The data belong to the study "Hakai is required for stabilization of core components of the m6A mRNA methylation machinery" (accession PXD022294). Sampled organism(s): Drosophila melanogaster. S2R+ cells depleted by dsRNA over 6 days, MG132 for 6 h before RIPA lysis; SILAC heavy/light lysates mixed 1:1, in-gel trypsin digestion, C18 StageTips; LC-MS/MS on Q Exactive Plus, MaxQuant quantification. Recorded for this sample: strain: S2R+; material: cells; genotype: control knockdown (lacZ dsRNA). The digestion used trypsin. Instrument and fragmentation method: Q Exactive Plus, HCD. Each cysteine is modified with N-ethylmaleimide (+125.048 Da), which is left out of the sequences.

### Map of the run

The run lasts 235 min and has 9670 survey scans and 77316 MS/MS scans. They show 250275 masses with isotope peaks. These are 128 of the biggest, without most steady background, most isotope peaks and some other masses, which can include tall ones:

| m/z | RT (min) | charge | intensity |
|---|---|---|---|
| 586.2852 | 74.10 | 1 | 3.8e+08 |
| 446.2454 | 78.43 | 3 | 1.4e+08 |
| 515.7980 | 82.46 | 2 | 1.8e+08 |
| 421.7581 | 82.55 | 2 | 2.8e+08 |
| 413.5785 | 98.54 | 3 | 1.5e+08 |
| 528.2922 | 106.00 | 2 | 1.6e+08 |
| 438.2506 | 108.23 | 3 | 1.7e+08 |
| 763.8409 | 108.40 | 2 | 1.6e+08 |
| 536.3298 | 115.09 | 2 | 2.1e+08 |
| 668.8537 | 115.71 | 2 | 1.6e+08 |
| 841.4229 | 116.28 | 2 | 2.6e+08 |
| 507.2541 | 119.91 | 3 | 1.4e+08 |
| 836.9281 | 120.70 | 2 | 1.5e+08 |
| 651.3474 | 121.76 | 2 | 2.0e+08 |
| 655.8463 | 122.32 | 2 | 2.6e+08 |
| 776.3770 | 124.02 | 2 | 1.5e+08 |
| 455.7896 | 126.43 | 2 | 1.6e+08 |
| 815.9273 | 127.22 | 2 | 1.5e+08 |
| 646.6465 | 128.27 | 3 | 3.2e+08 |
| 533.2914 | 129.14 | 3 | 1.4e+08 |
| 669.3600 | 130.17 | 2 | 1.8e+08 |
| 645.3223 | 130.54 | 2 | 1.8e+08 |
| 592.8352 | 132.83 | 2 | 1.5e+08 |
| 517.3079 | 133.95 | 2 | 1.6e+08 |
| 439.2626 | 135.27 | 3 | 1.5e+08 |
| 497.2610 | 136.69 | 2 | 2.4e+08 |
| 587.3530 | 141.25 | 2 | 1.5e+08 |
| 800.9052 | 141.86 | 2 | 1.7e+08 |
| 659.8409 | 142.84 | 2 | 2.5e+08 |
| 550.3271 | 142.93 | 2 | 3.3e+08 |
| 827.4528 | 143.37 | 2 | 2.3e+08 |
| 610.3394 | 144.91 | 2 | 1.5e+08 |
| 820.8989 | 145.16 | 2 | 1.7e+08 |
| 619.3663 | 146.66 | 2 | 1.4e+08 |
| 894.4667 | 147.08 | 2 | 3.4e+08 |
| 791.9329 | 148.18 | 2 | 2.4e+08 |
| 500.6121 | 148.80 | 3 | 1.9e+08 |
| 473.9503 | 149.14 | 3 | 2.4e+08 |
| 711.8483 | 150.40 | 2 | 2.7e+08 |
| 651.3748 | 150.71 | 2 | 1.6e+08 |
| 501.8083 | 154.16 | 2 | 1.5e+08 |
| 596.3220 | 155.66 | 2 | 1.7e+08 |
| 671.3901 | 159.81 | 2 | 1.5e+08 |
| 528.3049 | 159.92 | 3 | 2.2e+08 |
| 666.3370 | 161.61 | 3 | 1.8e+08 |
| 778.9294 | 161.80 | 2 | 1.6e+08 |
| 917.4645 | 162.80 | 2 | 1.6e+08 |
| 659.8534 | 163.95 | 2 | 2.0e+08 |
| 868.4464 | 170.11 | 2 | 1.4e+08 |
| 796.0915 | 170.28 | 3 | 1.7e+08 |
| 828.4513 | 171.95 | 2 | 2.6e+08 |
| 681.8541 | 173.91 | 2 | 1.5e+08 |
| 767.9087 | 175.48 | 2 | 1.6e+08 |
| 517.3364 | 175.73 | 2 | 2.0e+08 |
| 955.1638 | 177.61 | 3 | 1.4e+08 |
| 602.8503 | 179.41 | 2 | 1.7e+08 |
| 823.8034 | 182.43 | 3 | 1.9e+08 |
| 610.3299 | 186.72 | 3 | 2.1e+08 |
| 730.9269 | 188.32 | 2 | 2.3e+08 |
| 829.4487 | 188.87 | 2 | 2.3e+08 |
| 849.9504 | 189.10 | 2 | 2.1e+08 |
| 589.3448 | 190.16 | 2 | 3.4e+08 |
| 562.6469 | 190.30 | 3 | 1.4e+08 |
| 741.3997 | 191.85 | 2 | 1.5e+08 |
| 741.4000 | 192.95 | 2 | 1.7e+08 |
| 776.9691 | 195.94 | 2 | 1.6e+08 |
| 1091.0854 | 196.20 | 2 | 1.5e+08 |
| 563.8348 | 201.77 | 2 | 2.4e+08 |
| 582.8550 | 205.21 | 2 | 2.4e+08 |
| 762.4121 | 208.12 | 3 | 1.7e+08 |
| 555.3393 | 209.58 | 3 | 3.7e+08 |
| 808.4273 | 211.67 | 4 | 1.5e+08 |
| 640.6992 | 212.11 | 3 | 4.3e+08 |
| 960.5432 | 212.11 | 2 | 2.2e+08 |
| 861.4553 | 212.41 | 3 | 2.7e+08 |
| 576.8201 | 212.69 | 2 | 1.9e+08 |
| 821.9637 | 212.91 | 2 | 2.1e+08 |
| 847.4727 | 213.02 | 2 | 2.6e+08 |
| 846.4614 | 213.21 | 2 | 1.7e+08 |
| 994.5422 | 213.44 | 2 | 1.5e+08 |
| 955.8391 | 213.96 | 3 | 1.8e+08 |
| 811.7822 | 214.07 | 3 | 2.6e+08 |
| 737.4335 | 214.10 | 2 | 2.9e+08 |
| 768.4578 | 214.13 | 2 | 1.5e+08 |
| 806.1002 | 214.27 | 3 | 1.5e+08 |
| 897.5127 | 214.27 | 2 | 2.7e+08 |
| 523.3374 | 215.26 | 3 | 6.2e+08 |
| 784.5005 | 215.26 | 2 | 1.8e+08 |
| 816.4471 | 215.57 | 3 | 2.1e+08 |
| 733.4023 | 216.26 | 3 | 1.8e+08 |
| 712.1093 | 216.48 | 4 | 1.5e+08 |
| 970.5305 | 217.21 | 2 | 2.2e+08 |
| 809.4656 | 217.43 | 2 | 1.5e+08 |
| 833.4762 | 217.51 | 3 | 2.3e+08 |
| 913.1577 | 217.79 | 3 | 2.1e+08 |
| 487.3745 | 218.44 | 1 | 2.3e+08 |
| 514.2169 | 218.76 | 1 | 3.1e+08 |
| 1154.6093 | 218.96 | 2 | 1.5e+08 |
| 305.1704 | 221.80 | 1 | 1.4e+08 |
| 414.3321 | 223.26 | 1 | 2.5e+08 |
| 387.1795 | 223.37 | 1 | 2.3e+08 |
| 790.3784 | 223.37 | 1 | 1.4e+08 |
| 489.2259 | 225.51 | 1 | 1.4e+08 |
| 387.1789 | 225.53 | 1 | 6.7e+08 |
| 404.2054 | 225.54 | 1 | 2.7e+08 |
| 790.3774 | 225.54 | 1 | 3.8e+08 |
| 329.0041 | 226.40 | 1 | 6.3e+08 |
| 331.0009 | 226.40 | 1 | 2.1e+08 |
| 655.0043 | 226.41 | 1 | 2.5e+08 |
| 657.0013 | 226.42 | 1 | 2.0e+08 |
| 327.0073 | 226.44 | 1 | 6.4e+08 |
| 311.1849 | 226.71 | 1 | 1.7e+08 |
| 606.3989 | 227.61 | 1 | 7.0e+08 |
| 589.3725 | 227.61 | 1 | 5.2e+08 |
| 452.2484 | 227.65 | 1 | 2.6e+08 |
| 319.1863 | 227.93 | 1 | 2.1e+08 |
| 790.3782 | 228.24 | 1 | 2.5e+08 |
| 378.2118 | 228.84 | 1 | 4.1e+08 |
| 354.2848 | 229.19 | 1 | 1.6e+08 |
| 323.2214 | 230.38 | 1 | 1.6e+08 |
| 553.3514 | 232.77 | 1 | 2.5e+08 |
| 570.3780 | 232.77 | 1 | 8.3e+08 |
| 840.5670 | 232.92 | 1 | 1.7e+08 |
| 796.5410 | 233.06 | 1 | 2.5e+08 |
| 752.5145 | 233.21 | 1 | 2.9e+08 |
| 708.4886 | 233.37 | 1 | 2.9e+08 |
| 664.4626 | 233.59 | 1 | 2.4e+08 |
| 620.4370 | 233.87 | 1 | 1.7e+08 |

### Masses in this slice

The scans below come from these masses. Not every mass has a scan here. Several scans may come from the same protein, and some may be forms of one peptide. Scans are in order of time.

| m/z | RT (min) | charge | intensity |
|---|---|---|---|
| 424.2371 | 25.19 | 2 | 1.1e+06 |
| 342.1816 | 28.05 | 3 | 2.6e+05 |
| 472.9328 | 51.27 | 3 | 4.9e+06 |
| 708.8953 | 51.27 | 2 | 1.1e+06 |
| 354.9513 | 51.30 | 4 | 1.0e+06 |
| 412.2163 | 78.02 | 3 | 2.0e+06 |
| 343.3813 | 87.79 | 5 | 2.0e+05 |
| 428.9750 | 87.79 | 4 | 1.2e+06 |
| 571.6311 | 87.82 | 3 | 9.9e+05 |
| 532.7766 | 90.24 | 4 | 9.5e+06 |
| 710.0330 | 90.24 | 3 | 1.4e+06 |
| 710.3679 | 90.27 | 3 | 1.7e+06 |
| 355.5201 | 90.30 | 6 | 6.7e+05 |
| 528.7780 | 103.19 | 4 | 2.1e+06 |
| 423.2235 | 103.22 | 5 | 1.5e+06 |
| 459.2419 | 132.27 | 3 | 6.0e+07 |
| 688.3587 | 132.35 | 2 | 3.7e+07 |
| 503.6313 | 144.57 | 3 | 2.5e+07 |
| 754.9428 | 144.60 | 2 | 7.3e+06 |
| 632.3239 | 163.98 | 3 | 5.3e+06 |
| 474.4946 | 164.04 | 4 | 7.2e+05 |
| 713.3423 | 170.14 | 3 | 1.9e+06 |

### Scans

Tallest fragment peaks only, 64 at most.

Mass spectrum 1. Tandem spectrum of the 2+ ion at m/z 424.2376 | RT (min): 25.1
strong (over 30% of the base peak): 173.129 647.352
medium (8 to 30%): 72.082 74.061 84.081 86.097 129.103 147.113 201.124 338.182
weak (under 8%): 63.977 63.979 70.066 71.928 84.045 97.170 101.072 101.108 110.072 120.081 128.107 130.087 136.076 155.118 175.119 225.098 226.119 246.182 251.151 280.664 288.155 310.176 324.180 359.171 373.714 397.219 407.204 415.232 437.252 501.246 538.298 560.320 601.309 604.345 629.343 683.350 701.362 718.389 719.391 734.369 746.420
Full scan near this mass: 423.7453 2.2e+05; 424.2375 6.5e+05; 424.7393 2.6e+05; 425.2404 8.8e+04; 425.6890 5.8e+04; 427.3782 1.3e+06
Suggested sequence: TVSHLYK
P(correct): 0.98
Ion assignments:
72.082: imm. V
74.061: a1
84.081: imm. K-NH3
86.097: imm. L/I
101.108: imm. K
110.072: imm. H
129.103: y1-H2O
130.087: y1-NH3
136.076: imm. Y
147.113: y1
173.129: a2
201.124: b2
225.098: int. SH
251.151: int. HL
280.664: y4²⁺
288.155: b3
310.176: y2
324.180: y5²⁺
338.182: int. SHL
373.714: y6²⁺
407.204: b4-H2O
415.232: precursor-H2O²⁺
437.252: int. VSHL
501.246: int. SHLY
538.298: b5
560.320: y4
629.343: y5-H2O
647.352: y5
683.350: b6-H2O
701.362: b6
746.420: y6

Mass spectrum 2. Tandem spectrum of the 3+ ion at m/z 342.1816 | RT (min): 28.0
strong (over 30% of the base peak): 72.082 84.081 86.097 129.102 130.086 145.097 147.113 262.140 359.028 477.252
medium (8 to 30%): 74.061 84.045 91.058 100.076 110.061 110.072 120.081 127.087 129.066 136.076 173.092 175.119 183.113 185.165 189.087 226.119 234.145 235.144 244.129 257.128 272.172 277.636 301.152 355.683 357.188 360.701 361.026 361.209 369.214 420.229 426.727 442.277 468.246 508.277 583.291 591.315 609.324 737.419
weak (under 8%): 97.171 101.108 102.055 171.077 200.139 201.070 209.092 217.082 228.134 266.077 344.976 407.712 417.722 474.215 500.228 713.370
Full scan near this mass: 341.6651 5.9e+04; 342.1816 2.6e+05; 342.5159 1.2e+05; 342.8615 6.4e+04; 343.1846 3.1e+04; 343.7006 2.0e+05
Suggested sequence: ATDKTFVDK
P(correct): 0.99
Ion assignments:
72.082: imm. V
74.061: y1²⁺
84.081: imm. K-NH3
101.108: imm. K
120.081: imm. F
129.102: y1-H2O
130.086: y1-NH3
145.097: a2
147.113: y1
173.092: b2
189.087: int. TD-CO
217.082: int. TD
244.129: y2-H2O
262.140: y2
360.701: y6-NH3²⁺
361.209: y3
369.214: y6²⁺
417.722: y7-H2O²⁺
426.727: y7²⁺
468.246: y8-H2O²⁺
477.252: y8²⁺
508.277: y4
591.315: y5-H2O
609.324: y5
737.419: y6

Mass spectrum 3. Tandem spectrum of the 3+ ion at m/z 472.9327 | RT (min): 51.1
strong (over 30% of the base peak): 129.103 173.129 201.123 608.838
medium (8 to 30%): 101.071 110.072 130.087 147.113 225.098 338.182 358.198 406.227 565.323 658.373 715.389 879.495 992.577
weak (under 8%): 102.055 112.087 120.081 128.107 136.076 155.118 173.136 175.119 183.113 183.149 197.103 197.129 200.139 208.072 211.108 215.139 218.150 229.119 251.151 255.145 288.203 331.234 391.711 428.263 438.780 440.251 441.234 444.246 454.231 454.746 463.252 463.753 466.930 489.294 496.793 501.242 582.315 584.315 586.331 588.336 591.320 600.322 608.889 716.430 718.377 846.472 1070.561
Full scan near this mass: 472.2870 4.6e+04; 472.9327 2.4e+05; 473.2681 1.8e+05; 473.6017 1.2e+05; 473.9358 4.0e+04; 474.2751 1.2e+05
Relative to scan 1, this peptide measures about 569.32 Da heavier. The peaks in common include scan 1's b2 and y1. Moved by the same mass, divided by the ion's charge: scan 1's y2 to 879.495 (y7 here), y4²⁺ to 565.323 (y9²⁺ here), y5²⁺ to 608.838 (y10²⁺ here), y6²⁺ to 658.373 (y11²⁺ here).
Suggested sequence: TVSHLYKEQLAK
P(correct): 0.99
Ion assignments:
101.071: imm. Q
102.055: imm. E
110.072: imm. H
129.103: y1-H2O
130.087: y1-NH3
136.076: imm. Y
147.113: y1
173.129: a2
183.113: b2-H2O
197.103: int. SH-CO
200.139: y2-H2O
201.123: b2
218.150: y2
225.098: int. SH
251.151: int. HL
331.234: y3
338.182: int. SHL
406.227: b7-H2O²⁺
440.251: y7²⁺
466.930: precursor-H2O³⁺
496.793: y8²⁺
501.242: int. SHLY
565.323: y9²⁺
588.336: y5
591.320: b10-H2O²⁺
600.322: b10²⁺
608.838: y10²⁺
658.373: y11²⁺
716.430: y6
879.495: y7
992.577: y8

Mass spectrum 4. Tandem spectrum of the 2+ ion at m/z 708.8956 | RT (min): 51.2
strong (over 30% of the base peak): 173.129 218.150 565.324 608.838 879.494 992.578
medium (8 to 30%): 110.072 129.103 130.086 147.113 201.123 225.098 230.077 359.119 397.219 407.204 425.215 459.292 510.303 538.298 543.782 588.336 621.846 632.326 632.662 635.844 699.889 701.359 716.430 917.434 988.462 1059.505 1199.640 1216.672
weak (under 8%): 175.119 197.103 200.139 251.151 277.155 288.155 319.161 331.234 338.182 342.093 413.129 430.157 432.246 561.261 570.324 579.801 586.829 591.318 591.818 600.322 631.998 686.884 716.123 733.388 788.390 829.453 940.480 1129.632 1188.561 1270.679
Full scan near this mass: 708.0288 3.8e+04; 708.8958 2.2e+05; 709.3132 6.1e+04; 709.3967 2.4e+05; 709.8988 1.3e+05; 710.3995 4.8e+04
The same neutral mass as scan 3, in a different charge state and at about the same time. The peaks in common include that scan's y2, y3, y5, y6, y7, y8, y9²⁺ and y10²⁺.
Suggested sequence: TVSHLYKEQLAK
P(correct): 0.99
Ion assignments:
110.072: imm. H
129.103: y1-H2O
130.086: y1-NH3
147.113: y1
173.129: a2
197.103: int. SH-CO
200.139: y2-H2O
201.123: b2
218.150: y2
225.098: int. SH
251.151: int. HL
277.155: int. LY
288.155: b3
331.234: y3
338.182: int. SHL
397.219: a4
407.204: b4-H2O
425.215: b4
459.292: y4
510.303: a5
538.298: b5
543.782: b9²⁺
565.324: y9²⁺
570.324: y5-H2O
588.336: y5
591.318: b10-H2O²⁺
591.818: b10-H2O²⁺ iso1
600.322: b10²⁺
608.838: y10²⁺
635.844: b11²⁺
699.889: precursor-H2O²⁺
701.359: b6
716.430: y6
829.453: b7
879.494: y7
940.480: b8-H2O
992.578: y8
1129.632: y9
1199.640: b10
1216.672: y10
1270.679: b11

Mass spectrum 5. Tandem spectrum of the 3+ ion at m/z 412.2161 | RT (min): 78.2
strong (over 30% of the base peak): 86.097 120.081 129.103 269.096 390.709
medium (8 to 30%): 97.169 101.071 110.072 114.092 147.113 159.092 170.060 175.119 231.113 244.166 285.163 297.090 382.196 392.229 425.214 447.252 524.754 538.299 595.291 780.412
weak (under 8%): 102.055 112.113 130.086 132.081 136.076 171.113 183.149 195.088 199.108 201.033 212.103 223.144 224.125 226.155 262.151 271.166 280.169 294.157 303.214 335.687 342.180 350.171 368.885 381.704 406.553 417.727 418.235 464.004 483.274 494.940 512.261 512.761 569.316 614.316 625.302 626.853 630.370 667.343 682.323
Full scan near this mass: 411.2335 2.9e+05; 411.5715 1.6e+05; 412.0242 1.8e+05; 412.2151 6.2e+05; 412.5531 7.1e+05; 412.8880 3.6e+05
Suggested sequence: CIIPNHEKR
P(correct): 0.99
Ion assignments:
86.097: imm. L/I
102.055: imm. E
110.072: imm. H
175.119: y1
212.103: int. PN
285.163: y4²⁺
303.214: y2
342.180: y5²⁺
381.704: y6-H2O²⁺
382.196: y6-NH3²⁺
390.709: y6²⁺
447.252: y7²⁺
569.316: y4
780.412: y6
Another precursor seems to contribute: HGVKFEIYSR/3 at m/z 412.56, with b2 195.088, y2 262.151, b3 294.157, y3 425.214, y4 538.299, y5 667.343

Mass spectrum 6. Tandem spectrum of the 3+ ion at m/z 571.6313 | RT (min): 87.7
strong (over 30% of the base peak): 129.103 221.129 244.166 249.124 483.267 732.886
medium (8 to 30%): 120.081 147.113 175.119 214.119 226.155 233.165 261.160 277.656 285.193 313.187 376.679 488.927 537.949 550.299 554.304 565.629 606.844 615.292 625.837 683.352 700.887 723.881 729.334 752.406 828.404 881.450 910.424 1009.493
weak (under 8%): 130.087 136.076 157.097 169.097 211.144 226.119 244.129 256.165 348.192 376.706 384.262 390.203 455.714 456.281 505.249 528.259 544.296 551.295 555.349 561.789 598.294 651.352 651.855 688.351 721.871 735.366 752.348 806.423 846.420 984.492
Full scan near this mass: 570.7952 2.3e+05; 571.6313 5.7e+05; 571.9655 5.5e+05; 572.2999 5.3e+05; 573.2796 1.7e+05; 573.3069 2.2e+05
Suggested sequence: TFVDKLVSAHSM(ox)HPK
P(correct): 0.99
Ion assignments:
120.081: imm. F
129.103: y1-H2O
130.087: y1-NH3
147.113: y1
221.129: a2
226.155: y2-H2O
244.129: int. DK
244.166: y2
249.124: b2
348.192: b3
376.679: y6²⁺
455.714: y8²⁺
456.281: int. VDKL
488.927: y13³⁺
505.249: y9²⁺
528.259: y4
537.949: y14³⁺
550.299: precursor-CH4SO³⁺
551.295: y5-CH4SO
561.789: y10²⁺
565.629: precursor-H2O³⁺
615.292: y5
625.837: y11²⁺
651.352: y12-CH4SO²⁺
651.855: y12-CH4SO²⁺ iso1
683.352: y12²⁺
688.351: y6-CH4SO
700.887: y13-CH4SO²⁺
723.881: y13-H2O²⁺
732.886: y13²⁺
735.366: b13²⁺
752.348: y6
806.423: y14²⁺
846.420: y8-CH4SO
910.424: y8
1009.493: y9

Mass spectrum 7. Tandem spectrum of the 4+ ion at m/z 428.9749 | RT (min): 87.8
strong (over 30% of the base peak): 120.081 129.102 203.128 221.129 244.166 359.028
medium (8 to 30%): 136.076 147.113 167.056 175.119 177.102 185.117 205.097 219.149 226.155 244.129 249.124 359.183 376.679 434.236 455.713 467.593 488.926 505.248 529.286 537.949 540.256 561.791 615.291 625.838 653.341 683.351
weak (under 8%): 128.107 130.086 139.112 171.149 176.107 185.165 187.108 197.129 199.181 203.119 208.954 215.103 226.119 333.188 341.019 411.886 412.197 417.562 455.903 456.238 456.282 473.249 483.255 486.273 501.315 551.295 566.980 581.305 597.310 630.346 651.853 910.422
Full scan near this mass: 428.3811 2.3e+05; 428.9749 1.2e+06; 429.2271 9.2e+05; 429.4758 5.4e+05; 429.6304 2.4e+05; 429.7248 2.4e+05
The same neutral mass as scan 6, in a different charge state and at about the same time. Recurring here: that scan's y8, y8²⁺, y9²⁺, y10²⁺, y11²⁺, y12²⁺, y13³⁺ and y14³⁺.
Suggested sequence: TFVDKLVSAHSM(ox)HPK
P(correct): 0.99
Ion assignments:
120.081: imm. F
129.102: y1-H2O
130.086: y1-NH3
147.113: y1
221.129: a2
226.155: y2-H2O
244.166: y2
249.124: b2
376.679: y6²⁺
412.197: y7²⁺
417.562: y11³⁺
455.713: y8²⁺
455.903: y12³⁺
456.238: y12³⁺ iso1
456.282: int. VDKL
473.249: y9-CH4SO²⁺
488.926: y13³⁺
505.248: y9²⁺
537.949: y14³⁺
551.295: y5-CH4SO
561.791: y10²⁺
615.291: y5
625.838: y11²⁺
683.351: y12²⁺
910.422: y8

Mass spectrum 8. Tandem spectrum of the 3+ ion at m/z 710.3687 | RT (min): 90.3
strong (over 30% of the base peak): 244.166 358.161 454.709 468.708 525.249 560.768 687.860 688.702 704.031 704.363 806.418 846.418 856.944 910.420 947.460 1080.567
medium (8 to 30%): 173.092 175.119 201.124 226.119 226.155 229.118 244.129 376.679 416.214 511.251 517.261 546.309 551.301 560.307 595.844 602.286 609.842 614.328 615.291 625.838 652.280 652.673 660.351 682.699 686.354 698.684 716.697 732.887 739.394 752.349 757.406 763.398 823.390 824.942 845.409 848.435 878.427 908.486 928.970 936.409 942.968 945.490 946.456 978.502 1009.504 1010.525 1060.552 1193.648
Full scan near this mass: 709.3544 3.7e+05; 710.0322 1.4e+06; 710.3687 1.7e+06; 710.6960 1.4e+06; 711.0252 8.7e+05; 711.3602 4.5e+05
Suggested sequence: ATDKTFVDKLVSAHSM(ox)HPK picked at isotope +1
P(correct): 0.95
Ion assignments:
173.092: b2
226.155: y2-H2O
244.129: int. DK
244.166: y2
376.679: y6²⁺
416.214: b4
517.261: b5
551.301: b10-H2O²⁺
560.307: b10²⁺
609.842: b11²⁺
614.328: y16³⁺
615.291: y5
625.838: y11²⁺
652.673: y17³⁺
686.354: y18³⁺
688.702: precursor-CH4SO³⁺
704.031: precursor-H2O³⁺
704.363: precursor-NH3³⁺
732.887: y13²⁺
752.349: y6
757.406: b14²⁺
763.398: b7
806.418: y14²⁺
823.390: y7
824.942: y15-CH4SO²⁺
846.418: y8-CH4SO
848.435: y15-NH3²⁺
856.944: y15²⁺
878.427: b8
910.420: y8
942.968: b17²⁺
945.490: y9-CH4SO
978.502: y17²⁺

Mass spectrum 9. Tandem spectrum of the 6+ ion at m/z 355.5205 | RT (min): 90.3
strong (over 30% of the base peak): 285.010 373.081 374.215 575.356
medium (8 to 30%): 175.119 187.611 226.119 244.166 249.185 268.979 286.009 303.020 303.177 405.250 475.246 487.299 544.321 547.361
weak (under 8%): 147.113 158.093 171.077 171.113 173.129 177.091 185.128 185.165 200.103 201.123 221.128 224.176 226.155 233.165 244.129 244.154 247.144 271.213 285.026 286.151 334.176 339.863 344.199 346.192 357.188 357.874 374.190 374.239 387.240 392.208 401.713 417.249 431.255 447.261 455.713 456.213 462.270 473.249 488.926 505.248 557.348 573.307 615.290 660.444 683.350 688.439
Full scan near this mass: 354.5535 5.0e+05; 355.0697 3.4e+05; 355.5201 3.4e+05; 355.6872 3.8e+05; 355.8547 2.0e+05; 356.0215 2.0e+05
Against scan 6, the neutral mass is about 415.21 Da heavier. Shared peaks include that scan's y1, y2, y5, y8²⁺, y9²⁺, y12²⁺ and y13³⁺.
Suggested sequence: ATDKTFVDKLVSAHSM(ox)HPK
P(correct): 0.90
Ion assignments:
147.113: y1
226.155: y2-H2O
244.166: y2
455.713: y8²⁺
456.213: y8²⁺ iso1
473.249: y9-CH4SO²⁺
488.926: y13³⁺
505.248: y9²⁺
615.290: y5
683.350: y12²⁺

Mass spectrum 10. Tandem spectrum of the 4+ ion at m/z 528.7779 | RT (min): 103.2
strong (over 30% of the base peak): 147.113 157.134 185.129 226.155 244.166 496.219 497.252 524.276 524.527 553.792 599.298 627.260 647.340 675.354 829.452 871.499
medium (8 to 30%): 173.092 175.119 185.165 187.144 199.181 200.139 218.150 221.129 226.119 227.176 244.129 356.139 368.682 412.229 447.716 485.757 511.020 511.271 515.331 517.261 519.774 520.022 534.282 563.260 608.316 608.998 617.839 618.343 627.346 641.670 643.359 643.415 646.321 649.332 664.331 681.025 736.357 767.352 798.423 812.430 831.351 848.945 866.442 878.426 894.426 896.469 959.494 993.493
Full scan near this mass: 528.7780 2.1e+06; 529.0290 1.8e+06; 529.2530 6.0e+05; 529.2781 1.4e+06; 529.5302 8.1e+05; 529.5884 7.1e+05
Against scan 9, this peptide measures about 16.00 Da lighter. Recurring here: scan 9's y1 and y2. Moved by the same mass, divided by the ion's charge: that scan's y5 to 599.298, y8²⁺ to 447.716, y9²⁺ to 497.252, y12²⁺ to 675.354.
Suggested sequence: ATDKTFVDKLVSAHSMHPK
P(correct): 0.99
Ion assignments:
147.113: y1
173.092: b2
226.155: y2-H2O
244.129: int. DK
244.166: y2
356.139: int. HSM
368.682: y6²⁺
412.229: y11³⁺
447.716: y8²⁺
485.757: y17⁴⁺
497.252: y9²⁺
511.020: y18⁴⁺
511.271: y18⁴⁺ iso1
517.261: b5
524.276: precursor-H2O⁴⁺
524.527: precursor-NH3⁴⁺
534.282: b15³⁺
553.792: y10²⁺
599.298: y5
608.998: y16³⁺
617.839: y11²⁺
618.343: y11²⁺ iso1
646.321: b6-H2O
647.340: y17³⁺
664.331: b6
675.354: y12²⁺
681.025: y18³⁺
736.357: y6
798.423: y14²⁺
848.945: y15²⁺
866.442: b16²⁺
878.426: b8
894.426: y8
993.493: y9
Another precursor seems to contribute: LRDIEQGFMSM(ox)SR/3 at m/z 529.25, with y1 175.119, y4 496.219, y5 627.260, b5 627.346, b7 812.430, y7 831.351, b8 959.494

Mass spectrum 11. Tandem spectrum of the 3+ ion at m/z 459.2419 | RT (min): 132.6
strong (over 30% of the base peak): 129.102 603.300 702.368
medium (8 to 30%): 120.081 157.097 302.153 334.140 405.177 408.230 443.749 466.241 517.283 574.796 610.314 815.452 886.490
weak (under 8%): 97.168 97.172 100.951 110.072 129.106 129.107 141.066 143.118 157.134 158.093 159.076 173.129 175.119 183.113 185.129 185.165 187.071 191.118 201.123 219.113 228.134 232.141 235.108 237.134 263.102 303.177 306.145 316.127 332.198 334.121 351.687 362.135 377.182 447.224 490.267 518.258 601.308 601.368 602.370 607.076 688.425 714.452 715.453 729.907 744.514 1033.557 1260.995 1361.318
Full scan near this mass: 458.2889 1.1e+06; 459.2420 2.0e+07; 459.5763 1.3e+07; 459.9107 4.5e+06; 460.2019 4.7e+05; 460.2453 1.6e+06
Suggested sequence: GVADFAIVHYAGR
P(correct): 0.99
Ion assignments:
110.072: imm. H
120.081: imm. F
129.102: a2
157.097: b2
157.134: int. AI-CO
158.093: y1-NH3
159.076: int. AD-CO
175.119: y1
185.129: int. AI
187.071: int. AD
191.118: int. FA-CO
219.113: int. FA
228.134: b3
232.141: y2
235.108: int. YA
237.134: int. VH
263.102: int. DF
302.153: y5²⁺
303.177: y3
332.198: int. FAI
334.140: int. ADF
351.687: y6²⁺
405.177: int. ADFA
408.230: y7²⁺
443.749: y8²⁺
447.224: int. DFAI
466.241: y4
517.283: y9²⁺
574.796: y10²⁺
601.308: b12²⁺
603.300: y5
610.314: y11²⁺
702.368: y6
815.452: y7
886.490: y8
1033.557: y9

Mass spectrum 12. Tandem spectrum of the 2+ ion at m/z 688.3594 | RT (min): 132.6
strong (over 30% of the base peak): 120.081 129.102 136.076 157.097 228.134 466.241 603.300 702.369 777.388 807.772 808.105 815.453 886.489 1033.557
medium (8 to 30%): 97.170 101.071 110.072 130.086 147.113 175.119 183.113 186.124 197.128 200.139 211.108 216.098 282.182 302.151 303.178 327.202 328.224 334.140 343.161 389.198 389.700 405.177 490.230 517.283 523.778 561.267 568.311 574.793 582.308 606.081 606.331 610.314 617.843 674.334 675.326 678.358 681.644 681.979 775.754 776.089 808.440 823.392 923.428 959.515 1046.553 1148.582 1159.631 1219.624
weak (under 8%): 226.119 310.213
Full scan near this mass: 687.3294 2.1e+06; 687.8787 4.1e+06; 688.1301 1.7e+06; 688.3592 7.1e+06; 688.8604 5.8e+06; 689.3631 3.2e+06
The same neutral mass as scan 11, at another charge and at about the same time. Recurring here: scan 11's y5, y6, y7, y8, y9, y9²⁺, y10²⁺ and y11²⁺.
Suggested sequence: GVADFAIVHYAGR
P(correct): 0.99
Ion assignments:
110.072: imm. H
120.081: imm. F
129.102: a2
136.076: imm. Y
157.097: b2
175.119: y1
200.139: a3
228.134: b3
303.178: y3
334.140: int. ADF
343.161: b4
405.177: int. ADFA
466.241: y4
490.230: b5
517.283: y9²⁺
561.267: b6
574.793: y10²⁺
603.300: y5
610.314: y11²⁺
702.369: y6
815.453: y7
886.489: y8
1033.557: y9
1148.582: y10
1219.624: y11
Another precursor seems to contribute: INVPPQQVQKDEIVISGEKDAVAAAK/4 at m/z 687.63, with y1 147.113, b3 327.202, y10 959.515, y11 1046.553, y12 1159.631

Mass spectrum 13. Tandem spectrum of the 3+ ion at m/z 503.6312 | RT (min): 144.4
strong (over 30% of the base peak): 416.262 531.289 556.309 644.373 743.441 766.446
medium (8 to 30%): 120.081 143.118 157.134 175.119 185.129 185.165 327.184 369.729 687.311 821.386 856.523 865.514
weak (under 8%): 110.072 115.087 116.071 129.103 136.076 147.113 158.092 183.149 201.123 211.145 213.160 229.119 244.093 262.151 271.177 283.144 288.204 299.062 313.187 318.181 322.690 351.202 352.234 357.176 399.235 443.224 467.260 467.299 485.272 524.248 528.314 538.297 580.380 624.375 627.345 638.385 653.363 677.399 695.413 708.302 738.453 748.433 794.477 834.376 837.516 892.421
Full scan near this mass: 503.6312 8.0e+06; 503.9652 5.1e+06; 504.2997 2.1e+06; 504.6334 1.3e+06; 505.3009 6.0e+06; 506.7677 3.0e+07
Suggested sequence: AGKIDAPLVLDQLR
P(correct): 0.99
Ion assignments:
120.081: b3-H2O²⁺
158.092: y1-NH3
175.119: y1
183.149: int. PL-CO
185.165: int. LV-CO
201.123: int. ID-CO
211.145: int. PL
213.160: int. LV
229.119: int. ID
244.093: int. DQ
271.177: y2-NH3
288.204: y2
318.181: b7-H2O²⁺
322.690: y5²⁺
327.184: b7²⁺
352.234: b4-H2O
357.176: int. LDQ
399.235: y3-NH3
416.262: y3
467.260: b5-H2O
485.272: b5
528.314: a6
531.289: y4
538.297: b6-H2O
556.309: b6
627.345: y5-NH3
644.373: y5
653.363: b7
738.453: a8
743.441: y6
748.433: b8-H2O
766.446: b8
837.516: a9
856.523: y7
865.514: b9

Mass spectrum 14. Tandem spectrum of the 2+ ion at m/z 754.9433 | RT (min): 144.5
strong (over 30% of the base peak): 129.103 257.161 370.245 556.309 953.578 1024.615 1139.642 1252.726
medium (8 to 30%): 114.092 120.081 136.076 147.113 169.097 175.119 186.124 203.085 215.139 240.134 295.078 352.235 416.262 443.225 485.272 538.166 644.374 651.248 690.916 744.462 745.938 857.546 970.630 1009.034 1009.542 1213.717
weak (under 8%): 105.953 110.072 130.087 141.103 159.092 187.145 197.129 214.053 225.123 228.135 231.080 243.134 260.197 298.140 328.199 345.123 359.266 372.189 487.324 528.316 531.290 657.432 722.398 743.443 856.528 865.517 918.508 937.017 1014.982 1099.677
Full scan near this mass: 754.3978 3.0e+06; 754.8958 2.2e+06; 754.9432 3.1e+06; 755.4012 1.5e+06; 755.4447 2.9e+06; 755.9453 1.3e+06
The same neutral mass as scan 13, in a different charge state and at about the same time. Shared peaks include that scan's b6, b9, y1, y3, y4, y5, y6 and y7.
Suggested sequence: AGKIDAPLVLDQLR
P(correct): 0.99
Ion assignments:
141.103: int. AP-CO
169.097: int. AP
175.119: y1
186.124: int. GK
240.134: b3-NH3
257.161: b3
352.235: b4-H2O
370.245: b4
416.262: y3
485.272: b5
528.316: a6
531.290: y4
556.309: b6
644.374: y5
690.916: y12²⁺
743.443: y6
745.938: precursor-H2O²⁺
856.528: y7
865.517: b9
953.578: y8
1024.615: y9
1139.642: y10
1252.726: y11
Another precursor seems to contribute: M(ox)M(ox)NEIISGIQVIK/2 at m/z 754.40, with y1 147.113, y2 260.197, b2 295.078, y3 359.266, y4 487.324, b4 538.166, b5 651.248, y6 657.432, y7 744.462, y8 857.546, y9 970.630, y10 1099.677, y11 1213.717

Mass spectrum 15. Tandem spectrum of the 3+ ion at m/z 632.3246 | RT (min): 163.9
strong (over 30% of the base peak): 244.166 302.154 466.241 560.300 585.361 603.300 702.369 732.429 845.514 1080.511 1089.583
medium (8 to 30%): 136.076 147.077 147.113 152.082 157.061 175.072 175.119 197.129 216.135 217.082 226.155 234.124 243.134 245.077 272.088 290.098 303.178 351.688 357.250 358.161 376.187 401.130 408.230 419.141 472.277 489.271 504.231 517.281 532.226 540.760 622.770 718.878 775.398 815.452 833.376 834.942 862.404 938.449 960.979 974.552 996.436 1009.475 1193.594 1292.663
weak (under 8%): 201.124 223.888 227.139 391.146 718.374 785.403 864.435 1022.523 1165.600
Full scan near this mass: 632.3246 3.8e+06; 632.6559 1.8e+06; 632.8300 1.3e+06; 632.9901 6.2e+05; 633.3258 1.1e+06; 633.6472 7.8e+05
Compared with scan 12, the neutral mass is about 519.25 Da heavier. Shared peaks include that scan's y1, y3, y4, y5, y6, y7 and y9²⁺. Moved by the same mass: that scan's b4 to 862.404 (b8 here), b5 to 1009.475 (b9 here), b6 to 1080.511 (b10 here).
Suggested sequence: TDFRGVADFAIVHYAGR
P(correct): 0.99
Ion assignments:
136.076: imm. Y
175.119: y1
217.082: b2
302.154: y5²⁺
303.178: y3
351.688: y6²⁺
408.230: y7²⁺
466.241: y4
517.281: y9²⁺
540.760: b10²⁺
560.300: y15³⁺
603.300: y5
702.369: y6
815.452: y7
862.404: b8
1009.475: b9
1080.511: b10
1165.600: a11
1193.594: b11
1292.663: b12

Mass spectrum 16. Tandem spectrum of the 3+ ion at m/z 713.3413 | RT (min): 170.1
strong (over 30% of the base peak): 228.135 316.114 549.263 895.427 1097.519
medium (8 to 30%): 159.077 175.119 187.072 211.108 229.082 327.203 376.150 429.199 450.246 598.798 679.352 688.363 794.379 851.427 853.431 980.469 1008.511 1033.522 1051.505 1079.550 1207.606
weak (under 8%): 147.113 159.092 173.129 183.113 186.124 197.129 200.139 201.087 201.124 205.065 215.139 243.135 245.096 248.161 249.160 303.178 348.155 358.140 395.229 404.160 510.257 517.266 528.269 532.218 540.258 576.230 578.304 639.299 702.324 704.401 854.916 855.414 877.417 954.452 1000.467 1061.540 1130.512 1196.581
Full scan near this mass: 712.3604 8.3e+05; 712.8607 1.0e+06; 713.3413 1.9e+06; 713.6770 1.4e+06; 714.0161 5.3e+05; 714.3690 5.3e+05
Suggested sequence: DAEIVGM(ox)AQQALTDTQFGAR
P(correct): 0.99
Ion assignments:
159.077: a2
175.119: y1
187.072: b2
303.178: y3
316.114: b3
404.160: int. GM(ox)AQ
429.199: b4
450.246: y4
510.257: b5-H2O
528.269: b5
578.304: y5
679.352: y6
794.379: y7
855.414: y16²⁺
877.417: y8-H2O
895.427: y8
1008.511: y9
1061.540: y10-H2O
1079.550: y10
1130.512: b11
1207.606: y11
Another precursor seems to contribute: LNVPM(ox)TLEDFTK/2 at m/z 712.36, with y1 147.113, b2 228.135, y2 248.161, b3 327.203, y3 395.229, y5 639.299, y7 853.431, y8 1000.467, y9 1097.519, y10 1196.581

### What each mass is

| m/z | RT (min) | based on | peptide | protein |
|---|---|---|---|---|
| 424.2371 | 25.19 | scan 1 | TVSHLYK | zip |
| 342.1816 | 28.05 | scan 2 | ATDKTFVDK | zip |
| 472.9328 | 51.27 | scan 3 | TVSHLYKEQLAK | zip |
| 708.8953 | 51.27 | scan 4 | TVSHLYKEQLAK | zip |
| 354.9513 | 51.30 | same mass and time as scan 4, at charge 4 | TVSHLYKEQLAK | zip |
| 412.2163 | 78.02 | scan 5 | CIIPNHEKR | zip |
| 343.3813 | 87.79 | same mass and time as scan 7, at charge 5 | TFVDKLVSAHSM(ox)HPK | zip |
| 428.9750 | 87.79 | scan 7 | TFVDKLVSAHSM(ox)HPK | zip |
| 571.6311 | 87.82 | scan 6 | TFVDKLVSAHSM(ox)HPK | zip |
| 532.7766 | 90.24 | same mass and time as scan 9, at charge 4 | ATDKTFVDKLVSAHSM(ox)HPK | zip |
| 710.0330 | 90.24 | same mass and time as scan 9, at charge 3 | ATDKTFVDKLVSAHSM(ox)HPK | zip |
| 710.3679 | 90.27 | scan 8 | ATDKTFVDKLVSAHSM(ox)HPK picked at isotope +1 | zip |
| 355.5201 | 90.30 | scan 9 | ATDKTFVDKLVSAHSM(ox)HPK | zip |
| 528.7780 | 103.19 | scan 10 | ATDKTFVDKLVSAHSMHPK | zip |
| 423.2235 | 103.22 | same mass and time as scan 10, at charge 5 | ATDKTFVDKLVSAHSMHPK | zip |
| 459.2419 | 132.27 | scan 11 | GVADFAIVHYAGR | zip |
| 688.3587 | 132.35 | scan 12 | GVADFAIVHYAGR | zip |
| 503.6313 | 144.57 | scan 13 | AGKIDAPLVLDQLR | zip |
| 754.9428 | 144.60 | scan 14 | AGKIDAPLVLDQLR | zip |
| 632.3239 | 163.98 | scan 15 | TDFRGVADFAIVHYAGR | zip |
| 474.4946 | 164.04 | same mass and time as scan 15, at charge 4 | TDFRGVADFAIVHYAGR | zip |
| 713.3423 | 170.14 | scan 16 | DAEIVGM(ox)AQQALTDTQFGAR | zip |

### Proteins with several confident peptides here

- Scans 1, 2, 3, 4, 5, 6, 7, 8, 9, 10, 11, 12, 13, 14, 15 and 16: 10 peptides of Myosin heavy chain, non-muscle (zip, Q99323). These scans cover residues 633-651, 655-671, 709-728, 736-747 and 762-784 of its 2057 residues.